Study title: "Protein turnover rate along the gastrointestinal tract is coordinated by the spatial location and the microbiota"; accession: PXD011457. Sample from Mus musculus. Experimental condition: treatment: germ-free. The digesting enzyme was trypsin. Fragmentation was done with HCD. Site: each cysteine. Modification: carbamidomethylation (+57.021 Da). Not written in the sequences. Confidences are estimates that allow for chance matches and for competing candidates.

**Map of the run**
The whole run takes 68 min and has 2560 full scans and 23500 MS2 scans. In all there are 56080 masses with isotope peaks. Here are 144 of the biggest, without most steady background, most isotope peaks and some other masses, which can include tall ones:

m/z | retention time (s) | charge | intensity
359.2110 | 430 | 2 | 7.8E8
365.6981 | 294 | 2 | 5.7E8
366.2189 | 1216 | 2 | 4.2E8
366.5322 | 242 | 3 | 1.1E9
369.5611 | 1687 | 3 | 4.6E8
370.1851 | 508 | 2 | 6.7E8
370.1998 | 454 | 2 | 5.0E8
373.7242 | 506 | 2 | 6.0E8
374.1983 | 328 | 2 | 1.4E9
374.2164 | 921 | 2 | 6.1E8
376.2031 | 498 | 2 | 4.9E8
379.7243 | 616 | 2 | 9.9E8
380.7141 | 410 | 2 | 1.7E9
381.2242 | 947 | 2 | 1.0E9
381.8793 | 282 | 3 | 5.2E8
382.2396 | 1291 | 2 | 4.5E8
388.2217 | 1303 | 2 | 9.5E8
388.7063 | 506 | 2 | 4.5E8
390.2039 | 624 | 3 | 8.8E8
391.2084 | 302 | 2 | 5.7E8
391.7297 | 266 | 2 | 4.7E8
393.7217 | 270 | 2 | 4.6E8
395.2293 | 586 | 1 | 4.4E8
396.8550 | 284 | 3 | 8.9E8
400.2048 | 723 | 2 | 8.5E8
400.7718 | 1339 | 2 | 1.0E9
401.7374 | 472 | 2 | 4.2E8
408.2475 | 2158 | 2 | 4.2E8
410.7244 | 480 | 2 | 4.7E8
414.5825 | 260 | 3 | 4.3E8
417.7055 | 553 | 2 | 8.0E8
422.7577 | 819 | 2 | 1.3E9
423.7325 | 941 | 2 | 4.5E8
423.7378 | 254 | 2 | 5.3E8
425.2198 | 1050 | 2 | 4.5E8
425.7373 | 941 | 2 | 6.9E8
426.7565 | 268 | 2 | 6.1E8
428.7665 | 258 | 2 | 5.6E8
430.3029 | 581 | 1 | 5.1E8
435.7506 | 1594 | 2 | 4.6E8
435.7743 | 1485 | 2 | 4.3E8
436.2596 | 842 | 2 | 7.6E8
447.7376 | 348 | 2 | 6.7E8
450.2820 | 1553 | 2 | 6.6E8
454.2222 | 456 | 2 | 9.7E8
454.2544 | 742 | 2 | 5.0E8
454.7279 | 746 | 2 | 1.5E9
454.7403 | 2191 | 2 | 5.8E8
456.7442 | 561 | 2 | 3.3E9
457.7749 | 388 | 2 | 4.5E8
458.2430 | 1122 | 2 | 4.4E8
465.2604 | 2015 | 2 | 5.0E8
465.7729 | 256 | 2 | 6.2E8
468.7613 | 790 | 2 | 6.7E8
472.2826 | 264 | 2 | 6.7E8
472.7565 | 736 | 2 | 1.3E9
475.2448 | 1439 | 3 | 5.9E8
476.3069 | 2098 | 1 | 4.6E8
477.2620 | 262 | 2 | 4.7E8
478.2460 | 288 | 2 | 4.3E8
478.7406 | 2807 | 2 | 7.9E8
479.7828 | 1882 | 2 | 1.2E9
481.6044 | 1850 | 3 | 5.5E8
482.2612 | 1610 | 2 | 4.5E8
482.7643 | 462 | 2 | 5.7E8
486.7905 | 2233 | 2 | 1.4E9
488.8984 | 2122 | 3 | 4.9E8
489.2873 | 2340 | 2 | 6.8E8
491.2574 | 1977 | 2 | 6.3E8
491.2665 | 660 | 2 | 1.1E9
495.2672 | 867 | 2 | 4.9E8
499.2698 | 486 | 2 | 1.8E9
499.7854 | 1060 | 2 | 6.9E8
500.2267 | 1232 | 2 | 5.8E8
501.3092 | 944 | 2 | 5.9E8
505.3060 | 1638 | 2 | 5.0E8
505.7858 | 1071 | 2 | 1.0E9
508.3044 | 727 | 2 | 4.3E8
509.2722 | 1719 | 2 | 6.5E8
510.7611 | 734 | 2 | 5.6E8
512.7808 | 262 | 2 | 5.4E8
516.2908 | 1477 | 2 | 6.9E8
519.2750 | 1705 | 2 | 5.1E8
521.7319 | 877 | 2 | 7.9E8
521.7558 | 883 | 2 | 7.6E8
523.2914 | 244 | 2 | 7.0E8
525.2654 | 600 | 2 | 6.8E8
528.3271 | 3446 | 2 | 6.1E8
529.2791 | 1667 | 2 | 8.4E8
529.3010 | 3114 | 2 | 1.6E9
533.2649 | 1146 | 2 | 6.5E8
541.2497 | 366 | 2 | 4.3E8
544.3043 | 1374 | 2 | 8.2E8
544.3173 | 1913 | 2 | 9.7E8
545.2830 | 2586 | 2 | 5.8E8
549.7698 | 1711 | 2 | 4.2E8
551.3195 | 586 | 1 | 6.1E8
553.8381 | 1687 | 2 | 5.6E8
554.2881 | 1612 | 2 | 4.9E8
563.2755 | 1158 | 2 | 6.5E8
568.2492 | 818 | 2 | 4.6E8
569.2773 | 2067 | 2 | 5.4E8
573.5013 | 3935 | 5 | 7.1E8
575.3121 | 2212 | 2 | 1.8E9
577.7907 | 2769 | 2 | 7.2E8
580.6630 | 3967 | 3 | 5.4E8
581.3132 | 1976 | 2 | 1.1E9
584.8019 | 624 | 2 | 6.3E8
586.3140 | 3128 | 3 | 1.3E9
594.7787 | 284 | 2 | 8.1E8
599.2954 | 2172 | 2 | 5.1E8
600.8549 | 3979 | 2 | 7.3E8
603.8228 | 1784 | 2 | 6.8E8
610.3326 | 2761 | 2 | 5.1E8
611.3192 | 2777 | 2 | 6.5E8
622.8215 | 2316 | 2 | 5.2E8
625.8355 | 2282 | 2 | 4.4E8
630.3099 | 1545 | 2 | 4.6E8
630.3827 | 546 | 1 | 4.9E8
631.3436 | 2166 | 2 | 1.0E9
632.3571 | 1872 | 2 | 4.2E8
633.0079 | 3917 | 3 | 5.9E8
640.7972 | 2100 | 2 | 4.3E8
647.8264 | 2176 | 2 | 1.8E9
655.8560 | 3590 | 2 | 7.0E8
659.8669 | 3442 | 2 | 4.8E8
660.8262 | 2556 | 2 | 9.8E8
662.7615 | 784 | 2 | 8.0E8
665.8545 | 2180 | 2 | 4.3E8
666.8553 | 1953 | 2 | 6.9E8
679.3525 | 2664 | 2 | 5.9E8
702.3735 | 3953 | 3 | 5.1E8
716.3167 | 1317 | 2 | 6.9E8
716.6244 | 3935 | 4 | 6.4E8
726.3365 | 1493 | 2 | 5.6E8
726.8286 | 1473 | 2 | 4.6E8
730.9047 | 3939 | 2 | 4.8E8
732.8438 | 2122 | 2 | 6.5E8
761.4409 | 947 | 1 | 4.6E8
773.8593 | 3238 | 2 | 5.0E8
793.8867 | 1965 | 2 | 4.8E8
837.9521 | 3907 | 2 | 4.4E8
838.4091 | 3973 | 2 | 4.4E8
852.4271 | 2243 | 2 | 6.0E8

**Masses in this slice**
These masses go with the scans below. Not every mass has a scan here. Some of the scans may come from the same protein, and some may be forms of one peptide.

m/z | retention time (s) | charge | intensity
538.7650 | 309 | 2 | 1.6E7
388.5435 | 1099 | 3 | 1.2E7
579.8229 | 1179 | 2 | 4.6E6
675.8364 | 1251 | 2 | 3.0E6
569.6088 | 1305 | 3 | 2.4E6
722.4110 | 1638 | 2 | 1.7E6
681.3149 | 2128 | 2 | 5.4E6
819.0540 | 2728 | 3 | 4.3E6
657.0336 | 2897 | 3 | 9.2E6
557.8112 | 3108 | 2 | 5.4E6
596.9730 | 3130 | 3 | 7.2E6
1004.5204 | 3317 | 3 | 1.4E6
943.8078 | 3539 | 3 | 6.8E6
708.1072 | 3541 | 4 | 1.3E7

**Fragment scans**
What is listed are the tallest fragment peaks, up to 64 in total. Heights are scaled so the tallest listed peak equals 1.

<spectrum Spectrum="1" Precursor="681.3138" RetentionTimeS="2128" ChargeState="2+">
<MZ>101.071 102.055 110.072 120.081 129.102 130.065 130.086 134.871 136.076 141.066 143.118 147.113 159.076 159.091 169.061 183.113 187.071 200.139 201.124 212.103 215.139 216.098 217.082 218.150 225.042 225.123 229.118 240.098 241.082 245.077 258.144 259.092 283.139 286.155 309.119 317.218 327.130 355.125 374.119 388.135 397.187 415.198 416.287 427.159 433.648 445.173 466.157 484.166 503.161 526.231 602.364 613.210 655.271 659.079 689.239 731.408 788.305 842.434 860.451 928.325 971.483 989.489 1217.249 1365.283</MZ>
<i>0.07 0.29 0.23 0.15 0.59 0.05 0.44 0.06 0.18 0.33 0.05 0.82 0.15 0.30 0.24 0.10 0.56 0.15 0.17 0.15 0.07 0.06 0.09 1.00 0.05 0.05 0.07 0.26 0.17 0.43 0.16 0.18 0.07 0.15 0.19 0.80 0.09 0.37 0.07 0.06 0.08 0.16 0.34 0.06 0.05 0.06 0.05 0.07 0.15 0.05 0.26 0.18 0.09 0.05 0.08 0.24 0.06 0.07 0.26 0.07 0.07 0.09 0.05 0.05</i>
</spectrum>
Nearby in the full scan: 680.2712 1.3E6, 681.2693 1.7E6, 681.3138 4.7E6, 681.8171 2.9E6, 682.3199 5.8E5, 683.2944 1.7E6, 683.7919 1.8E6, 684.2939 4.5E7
Peak assignments:
147.113  y1
218.150  y2
317.218  y3
416.287  y4
602.364  y5
731.408  y6
860.451  y7
989.489  y8
187.071  b2
129.102  y1-18
130.086  y1-17
200.139  y2-18
201.124  y2-17
842.434  y7-18
971.483  y8-18
169.061  b2-18
240.098  b3-18
355.125  b4-18
484.166  b5-18
613.210  b6-18
928.325  b8-18
102.055  a1
159.076  a2
217.082  internal-DE-28
241.082  internal-EE-18
245.077  internal-DE
259.092  internal-EE
286.155  internal-WV
374.119  internal-DEE
388.135  internal-EEE
397.187  internal-EWV-18
415.198  internal-EWV
427.159  internal-EEW-18
445.173  internal-EEW
503.161  internal-DEEE
159.091  immonium W
Proposed sequence: EGADEEEWVVAK
How sure: very strong, 99%
Runners-up: none
Protein: EH domain-containing protein 4 (Ehd4, Q9EQP2)

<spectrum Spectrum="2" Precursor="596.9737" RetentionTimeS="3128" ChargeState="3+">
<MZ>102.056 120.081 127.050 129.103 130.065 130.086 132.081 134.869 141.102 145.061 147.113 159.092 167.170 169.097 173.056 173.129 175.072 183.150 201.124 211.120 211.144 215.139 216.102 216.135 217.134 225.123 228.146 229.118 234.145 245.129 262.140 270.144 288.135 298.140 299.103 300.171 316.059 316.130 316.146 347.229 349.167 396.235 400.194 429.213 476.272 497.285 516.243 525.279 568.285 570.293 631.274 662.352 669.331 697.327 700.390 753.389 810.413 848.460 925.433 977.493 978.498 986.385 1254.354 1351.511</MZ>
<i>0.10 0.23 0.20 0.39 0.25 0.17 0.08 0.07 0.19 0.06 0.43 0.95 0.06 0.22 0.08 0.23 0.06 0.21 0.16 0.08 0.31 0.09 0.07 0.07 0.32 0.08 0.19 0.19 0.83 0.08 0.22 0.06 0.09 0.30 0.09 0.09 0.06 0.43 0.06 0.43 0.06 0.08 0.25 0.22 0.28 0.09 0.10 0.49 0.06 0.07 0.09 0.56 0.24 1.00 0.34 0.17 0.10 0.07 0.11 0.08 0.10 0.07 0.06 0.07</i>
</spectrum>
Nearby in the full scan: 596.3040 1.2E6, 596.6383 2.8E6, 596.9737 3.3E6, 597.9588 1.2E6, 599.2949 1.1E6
Peak assignments: -
Proposed sequence: no peptide assigned

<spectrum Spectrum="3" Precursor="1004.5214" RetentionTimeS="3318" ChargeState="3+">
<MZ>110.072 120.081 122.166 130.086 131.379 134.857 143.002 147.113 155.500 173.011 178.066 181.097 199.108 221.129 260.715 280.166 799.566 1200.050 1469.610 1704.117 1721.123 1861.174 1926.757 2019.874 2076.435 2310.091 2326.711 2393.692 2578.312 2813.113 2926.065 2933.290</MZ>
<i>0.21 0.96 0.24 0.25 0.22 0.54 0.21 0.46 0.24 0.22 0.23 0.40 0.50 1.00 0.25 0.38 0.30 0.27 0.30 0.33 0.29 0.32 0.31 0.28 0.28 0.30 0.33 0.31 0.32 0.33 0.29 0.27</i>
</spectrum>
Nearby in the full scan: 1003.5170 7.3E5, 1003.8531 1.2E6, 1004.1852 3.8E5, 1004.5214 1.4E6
Peak assignments: -
Proposed sequence: no confident match

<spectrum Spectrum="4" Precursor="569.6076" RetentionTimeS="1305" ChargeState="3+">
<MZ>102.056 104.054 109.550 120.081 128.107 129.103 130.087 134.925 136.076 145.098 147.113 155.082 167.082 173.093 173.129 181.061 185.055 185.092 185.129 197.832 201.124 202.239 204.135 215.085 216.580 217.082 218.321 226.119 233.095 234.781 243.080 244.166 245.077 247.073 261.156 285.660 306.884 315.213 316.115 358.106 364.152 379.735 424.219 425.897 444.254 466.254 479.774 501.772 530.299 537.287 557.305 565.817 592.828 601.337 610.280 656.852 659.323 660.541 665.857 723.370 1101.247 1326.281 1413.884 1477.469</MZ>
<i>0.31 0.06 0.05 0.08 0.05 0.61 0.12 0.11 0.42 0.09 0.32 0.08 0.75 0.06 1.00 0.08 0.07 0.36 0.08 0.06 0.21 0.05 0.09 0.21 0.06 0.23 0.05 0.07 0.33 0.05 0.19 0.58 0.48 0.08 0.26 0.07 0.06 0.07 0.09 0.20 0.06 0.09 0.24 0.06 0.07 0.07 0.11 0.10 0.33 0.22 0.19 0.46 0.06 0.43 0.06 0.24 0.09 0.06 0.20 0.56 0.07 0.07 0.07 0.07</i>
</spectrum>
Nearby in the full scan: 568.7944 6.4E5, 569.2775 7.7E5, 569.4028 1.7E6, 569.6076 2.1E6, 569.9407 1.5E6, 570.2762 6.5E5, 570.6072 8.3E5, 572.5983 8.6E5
Peak assignments:
147.113  y1
315.213  y5^2+
379.735  y6^2+
444.254  y7^2+
479.774  y8^2+
530.299  y9^2+
565.817  y10^2+
601.337  y11^2+
665.857  y12^2+
723.370  y13^2+
129.103  y1-18
130.087  y1-17
557.305  y10-17^2+
592.828  y11-17^2+
656.852  y12-18^2+
243.080  b2-18
358.106  b3-18
102.056  a1
233.095  a2
316.115  internal-DEA
104.054  immonium M
Proposed sequence: EMDEAATAEERGRLK via the M+1 peak
How sure: strong, 90%
Runners-up: none
Protein: Eukaryotic translation initiation factor 4 gamma 1 (Eif4g1, Q6NZJ6)

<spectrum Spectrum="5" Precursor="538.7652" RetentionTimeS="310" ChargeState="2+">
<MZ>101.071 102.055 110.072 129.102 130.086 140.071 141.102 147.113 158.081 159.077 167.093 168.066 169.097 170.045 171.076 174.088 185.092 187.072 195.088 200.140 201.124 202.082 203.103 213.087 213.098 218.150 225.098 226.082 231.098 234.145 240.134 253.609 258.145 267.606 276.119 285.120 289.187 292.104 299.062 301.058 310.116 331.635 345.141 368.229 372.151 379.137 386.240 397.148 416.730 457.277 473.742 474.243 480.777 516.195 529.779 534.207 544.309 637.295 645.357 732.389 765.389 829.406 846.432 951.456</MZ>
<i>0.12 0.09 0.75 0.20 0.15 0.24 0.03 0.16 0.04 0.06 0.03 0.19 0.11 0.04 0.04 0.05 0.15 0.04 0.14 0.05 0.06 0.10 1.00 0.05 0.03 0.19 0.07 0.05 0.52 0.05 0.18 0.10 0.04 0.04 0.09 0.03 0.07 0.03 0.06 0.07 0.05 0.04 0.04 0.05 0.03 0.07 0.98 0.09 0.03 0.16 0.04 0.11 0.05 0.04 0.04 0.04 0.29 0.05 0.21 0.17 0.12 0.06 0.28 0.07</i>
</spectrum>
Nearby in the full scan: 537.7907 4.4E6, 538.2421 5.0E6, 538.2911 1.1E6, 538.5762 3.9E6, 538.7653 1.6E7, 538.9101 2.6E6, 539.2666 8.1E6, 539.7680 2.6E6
Peak assignments:
147.113  y1
218.150  y2
289.187  y3
386.240  y4
457.277  y5
544.309  y6
645.357  y7
732.389  y8
846.432  y9
231.098  b2
345.141  b3
129.102  y1-18
130.086  y1-17
200.140  y2-18
201.124  y2-17
368.229  y4-18
829.406  y9-17
213.087  b2-18
516.195  b5-17
203.103  a2
141.102  internal-AP-28
159.077  internal-SA
169.097  internal-AP
174.088  internal-NS-28
202.082  internal-NS
240.134  internal-APA
276.119  internal-STS
102.055  immonium E
Proposed sequence: TENSTSAPAAK
How sure: very strong, 99%
Runners-up: none
Protein: Histone H1.0 (H1-0, P10922)

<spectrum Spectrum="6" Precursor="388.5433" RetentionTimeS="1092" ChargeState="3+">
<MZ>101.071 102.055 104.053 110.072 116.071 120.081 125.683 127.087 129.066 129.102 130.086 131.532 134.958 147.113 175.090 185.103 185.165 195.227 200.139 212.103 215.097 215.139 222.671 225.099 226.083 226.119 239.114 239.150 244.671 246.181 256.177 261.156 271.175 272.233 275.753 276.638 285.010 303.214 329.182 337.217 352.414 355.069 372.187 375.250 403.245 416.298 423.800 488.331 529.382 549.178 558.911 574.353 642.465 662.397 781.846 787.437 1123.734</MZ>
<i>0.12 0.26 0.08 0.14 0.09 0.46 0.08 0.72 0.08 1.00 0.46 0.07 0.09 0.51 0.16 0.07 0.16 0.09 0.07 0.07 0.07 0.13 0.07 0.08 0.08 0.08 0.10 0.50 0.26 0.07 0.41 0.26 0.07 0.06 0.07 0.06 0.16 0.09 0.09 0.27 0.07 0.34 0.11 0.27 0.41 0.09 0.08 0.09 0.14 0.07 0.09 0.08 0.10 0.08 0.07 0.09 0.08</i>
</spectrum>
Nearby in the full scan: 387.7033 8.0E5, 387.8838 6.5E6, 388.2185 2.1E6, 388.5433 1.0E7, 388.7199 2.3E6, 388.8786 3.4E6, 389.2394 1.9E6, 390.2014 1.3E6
Peak assignments: -
Proposed sequence: no peptide assigned

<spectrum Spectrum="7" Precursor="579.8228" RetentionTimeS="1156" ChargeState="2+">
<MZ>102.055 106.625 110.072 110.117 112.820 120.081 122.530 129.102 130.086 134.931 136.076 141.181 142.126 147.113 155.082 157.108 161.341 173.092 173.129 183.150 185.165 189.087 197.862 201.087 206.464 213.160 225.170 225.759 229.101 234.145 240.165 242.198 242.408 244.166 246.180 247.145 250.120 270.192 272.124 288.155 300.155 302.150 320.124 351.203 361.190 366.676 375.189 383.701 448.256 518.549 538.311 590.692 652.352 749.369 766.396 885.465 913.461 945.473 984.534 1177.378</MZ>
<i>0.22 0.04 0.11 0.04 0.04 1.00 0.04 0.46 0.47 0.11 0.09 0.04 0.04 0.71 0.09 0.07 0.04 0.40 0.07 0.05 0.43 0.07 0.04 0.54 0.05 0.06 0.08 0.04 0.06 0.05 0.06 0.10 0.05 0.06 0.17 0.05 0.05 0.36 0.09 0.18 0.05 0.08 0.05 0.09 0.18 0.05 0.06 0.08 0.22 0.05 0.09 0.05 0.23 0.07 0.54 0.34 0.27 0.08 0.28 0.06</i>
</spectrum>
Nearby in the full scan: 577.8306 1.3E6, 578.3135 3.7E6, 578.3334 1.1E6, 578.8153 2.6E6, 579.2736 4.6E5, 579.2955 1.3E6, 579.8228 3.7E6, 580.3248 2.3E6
Peak assignments:
147.113  y1
246.180  y2
270.192  b2
538.311  b5
652.352  b6
766.396  b7
383.701  b7^2+
913.461  b8
129.102  y1-18
130.086  y1-17
749.369  b7-17
375.189  b7-17^2+
242.198  a2
885.465  a8
155.082  internal-PG
247.145  internal-FV
120.081  immonium F
Proposed sequence: RIPGNNNFVK
How sure: very strong, 99%
Runners-up: none
Protein: Glycerol kinase (Gk, Q64516)

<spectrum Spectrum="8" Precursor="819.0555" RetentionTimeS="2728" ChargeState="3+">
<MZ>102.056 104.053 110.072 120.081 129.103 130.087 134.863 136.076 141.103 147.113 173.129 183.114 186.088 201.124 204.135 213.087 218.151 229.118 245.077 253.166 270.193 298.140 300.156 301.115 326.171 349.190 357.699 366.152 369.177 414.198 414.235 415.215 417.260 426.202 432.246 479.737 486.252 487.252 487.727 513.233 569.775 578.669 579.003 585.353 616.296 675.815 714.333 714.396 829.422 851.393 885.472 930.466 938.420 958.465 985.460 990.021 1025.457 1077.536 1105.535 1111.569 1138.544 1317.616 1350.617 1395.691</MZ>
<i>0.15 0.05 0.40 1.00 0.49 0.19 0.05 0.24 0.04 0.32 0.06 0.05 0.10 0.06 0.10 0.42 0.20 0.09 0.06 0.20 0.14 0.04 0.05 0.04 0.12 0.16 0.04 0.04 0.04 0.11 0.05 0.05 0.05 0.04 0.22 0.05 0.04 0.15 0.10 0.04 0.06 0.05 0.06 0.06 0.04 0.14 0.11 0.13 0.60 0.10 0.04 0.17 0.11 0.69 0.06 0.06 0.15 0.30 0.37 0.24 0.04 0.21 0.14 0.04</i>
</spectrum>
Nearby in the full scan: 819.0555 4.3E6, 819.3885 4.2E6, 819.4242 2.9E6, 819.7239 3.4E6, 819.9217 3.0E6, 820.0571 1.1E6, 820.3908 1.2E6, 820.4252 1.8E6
Peak assignments:
147.113  y1
218.151  y2
349.190  y3
486.252  y4
714.333  y6
851.393  y7
426.202  y7^2+
938.420  y8
1025.457  y9
513.233  y9^2+
1138.544  y10
569.775  y10^2+
1350.617  y12
675.815  y12^2+
270.193  b2
417.260  b3
585.353  b5
714.396  b6
357.699  b6^2+
829.422  b7
415.215  b7^2+
958.465  b8
479.737  b8^2+
1105.535  b9
1317.616  b11
985.460  b17^2+
129.103  y1-18
130.087  y1-17
201.124  y2-17
253.166  b2-17
930.466  a8
1077.536  a9
213.087  internal-PD
245.077  internal-ED
298.140  internal-PAE
326.171  internal-PDL
366.152  internal-HNN
102.056  immonium E
104.053  immonium M
110.072  immonium H
120.081  immonium F
Proposed sequence: LRFPAEDEFPDLSSHNNHMAK
How sure: very strong, 99%
Runners-up: none
Protein: Creatine kinase B-type (Ckb, Q04447)
Probable second peptide in the scan: LDANIPEVAVEGPEGK (2+), giving y2 204.135, b2 229.118, b3 300.156, b4 414.198, y5 487.252, y6 616.296, y9 885.472, y11 1111.569

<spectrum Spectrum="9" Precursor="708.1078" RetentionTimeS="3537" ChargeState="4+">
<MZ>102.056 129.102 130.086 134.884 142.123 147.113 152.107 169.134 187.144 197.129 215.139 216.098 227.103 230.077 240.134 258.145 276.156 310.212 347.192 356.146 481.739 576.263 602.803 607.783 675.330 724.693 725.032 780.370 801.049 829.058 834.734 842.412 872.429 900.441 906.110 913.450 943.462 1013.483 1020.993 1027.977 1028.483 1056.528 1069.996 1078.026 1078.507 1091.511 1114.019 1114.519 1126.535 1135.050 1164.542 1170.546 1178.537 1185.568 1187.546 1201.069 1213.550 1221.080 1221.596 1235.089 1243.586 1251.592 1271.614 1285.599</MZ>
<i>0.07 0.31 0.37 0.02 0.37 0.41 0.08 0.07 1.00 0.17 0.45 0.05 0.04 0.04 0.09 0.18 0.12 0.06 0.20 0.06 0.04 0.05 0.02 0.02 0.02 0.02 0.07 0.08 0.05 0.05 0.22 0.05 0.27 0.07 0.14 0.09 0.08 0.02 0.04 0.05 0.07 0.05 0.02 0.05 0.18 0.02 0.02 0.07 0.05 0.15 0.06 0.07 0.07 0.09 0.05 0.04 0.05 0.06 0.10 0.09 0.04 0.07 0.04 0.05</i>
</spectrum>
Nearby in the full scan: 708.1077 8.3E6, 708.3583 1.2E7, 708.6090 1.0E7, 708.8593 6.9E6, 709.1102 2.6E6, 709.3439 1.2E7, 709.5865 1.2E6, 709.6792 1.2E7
Peak assignments:
147.113  y1
276.156  y2
347.192  y3
576.263  y5
675.330  y6
481.739  y8^2+
1091.511  y9
602.803  y10^2+
780.370  y13^2+
724.693  y18^3+
1201.069  y20^2+
801.049  y20^3+
1251.592  y21^2+
834.734  y21^3+
872.429  y22^3+
906.110  y23^3+
215.139  b2
900.441  b8
129.102  y1-18
130.086  y1-17
258.145  y2-18
1135.050  y19-18^2+
197.129  b2-18
310.212  b3-18
187.144  a2
216.098  internal-TN
227.103  internal-PE
230.077  internal-ND
356.146  internal-PEE
102.056  immonium E
Proposed sequence: ITITNDQNRLTPEEIERMVNDAEK
How sure: very strong, 99%
Runners-up: none
Protein: Endoplasmic reticulum chaperone BiP (Hspa5, P20029)

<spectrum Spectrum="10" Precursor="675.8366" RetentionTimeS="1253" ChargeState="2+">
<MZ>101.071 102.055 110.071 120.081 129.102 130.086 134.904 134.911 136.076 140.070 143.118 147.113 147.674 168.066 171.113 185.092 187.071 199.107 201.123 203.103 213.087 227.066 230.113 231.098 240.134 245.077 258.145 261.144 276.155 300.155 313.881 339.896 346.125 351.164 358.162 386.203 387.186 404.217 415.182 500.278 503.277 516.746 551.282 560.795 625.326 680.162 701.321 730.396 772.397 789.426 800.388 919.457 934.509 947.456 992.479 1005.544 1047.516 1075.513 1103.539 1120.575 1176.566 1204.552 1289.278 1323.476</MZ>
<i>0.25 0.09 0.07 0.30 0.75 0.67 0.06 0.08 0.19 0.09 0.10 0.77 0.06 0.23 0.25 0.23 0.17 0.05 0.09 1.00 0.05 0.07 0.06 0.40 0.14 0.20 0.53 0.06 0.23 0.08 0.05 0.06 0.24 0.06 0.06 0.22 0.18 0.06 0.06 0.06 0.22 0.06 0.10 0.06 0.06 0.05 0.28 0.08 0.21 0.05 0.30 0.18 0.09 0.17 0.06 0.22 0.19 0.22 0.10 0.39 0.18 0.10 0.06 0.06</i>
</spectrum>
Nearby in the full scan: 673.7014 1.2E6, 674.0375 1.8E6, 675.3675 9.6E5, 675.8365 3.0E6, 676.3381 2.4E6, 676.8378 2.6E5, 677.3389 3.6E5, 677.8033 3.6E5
Peak assignments:
147.113  y1
276.155  y2
404.217  y3
551.282  y4
934.509  y7
1005.544  y8
503.277  y8^2+
1120.575  y9
560.795  y9^2+
231.098  b2
346.125  b3
701.321  b6
351.164  b6^2+
800.388  b7
947.456  b8
1075.513  b9
1204.552  b10
129.102  y1-18
130.086  y1-17
258.145  y2-18
386.203  y3-18
387.186  y3-17
789.426  y6-17
1103.539  y9-17
213.087  b2-18
203.103  a2
772.397  a7
919.457  a8
1047.516  a9
1176.566  a10
187.071  internal-DA
227.066  internal-ED-18
245.077  internal-ED
101.071  immonium Q
102.055  immonium E
120.081  immonium F
Proposed sequence: TEDAQRVFQEK
How sure: very strong, 99%
Runners-up: none
Protein: Protein XRP2 (Rp2, Q9EPK2)

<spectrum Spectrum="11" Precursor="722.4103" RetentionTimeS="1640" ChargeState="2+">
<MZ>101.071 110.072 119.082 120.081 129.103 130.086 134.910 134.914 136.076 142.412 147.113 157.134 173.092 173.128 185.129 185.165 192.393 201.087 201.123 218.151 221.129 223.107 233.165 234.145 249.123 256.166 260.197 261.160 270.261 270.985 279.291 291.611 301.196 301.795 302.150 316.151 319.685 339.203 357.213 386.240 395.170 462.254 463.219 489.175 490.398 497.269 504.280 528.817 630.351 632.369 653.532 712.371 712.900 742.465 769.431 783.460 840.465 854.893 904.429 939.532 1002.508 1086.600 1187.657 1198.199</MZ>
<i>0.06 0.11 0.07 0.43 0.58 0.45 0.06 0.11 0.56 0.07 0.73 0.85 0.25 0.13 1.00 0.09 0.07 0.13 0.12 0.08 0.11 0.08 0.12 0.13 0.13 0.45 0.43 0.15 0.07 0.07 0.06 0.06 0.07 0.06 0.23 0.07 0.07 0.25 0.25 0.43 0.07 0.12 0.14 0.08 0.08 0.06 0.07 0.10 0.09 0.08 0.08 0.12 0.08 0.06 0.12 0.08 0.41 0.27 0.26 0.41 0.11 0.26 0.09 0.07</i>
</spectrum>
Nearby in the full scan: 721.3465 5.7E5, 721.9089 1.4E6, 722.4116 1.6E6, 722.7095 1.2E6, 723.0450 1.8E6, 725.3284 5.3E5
Peak assignments:
147.113  y1
234.145  y2
632.369  y5
769.431  y6
840.465  y7
939.532  y8
1086.600  y9
1187.657  y10
185.129  b2
256.166  b3
357.213  b4
504.280  b5
129.103  y1-18
130.086  y1-17
339.203  b4-18
157.134  a2
712.900  precursor-18^2+
173.092  internal-AT
173.128  internal-LS-28
201.123  internal-LS
221.129  internal-TF-28
249.123  internal-TF
110.072  immonium H
120.081  immonium F
Proposed sequence: ALATFVAHRELSK via the M+1 peak
How sure: very strong, 99%
Runners-up: none
Protein: Acyl-coenzyme A thioesterase 11 (Acot11, Q8VHQ9)

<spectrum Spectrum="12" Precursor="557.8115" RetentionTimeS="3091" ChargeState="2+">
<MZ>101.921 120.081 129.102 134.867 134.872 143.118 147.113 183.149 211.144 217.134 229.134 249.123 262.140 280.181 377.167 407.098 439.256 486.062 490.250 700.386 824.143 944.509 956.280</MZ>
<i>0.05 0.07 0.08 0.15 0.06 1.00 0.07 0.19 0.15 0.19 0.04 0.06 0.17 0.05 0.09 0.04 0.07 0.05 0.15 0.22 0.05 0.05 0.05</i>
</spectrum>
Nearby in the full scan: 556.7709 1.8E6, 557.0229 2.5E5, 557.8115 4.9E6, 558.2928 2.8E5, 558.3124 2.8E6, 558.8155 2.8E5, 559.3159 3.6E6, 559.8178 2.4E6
Peak assignments: -
Proposed sequence: no peptide assigned

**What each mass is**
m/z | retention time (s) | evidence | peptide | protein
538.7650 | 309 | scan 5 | TENSTSAPAAK | H1-0
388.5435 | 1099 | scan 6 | unknown | -
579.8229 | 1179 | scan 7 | RIPGNNNFVK | Gk
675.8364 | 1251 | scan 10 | TEDAQRVFQEK | Rp2
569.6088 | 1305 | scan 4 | EMDEAATAEERGRLK via the M+1 peak | Eif4g1
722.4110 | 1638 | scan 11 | ALATFVAHRELSK via the M+1 peak | Acot11
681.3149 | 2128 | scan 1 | EGADEEEWVVAK | Ehd4
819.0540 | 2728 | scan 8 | LRFPAEDEFPDLSSHNNHMAK | Ckb
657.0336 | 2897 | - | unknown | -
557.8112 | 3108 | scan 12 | unknown | -
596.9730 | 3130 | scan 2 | unknown | -
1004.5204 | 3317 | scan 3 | unknown | -
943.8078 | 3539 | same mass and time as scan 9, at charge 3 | ITITNDQNRLTPEEIERMVNDAEK | Hspa5
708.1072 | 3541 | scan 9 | ITITNDQNRLTPEEIERMVNDAEK | Hspa5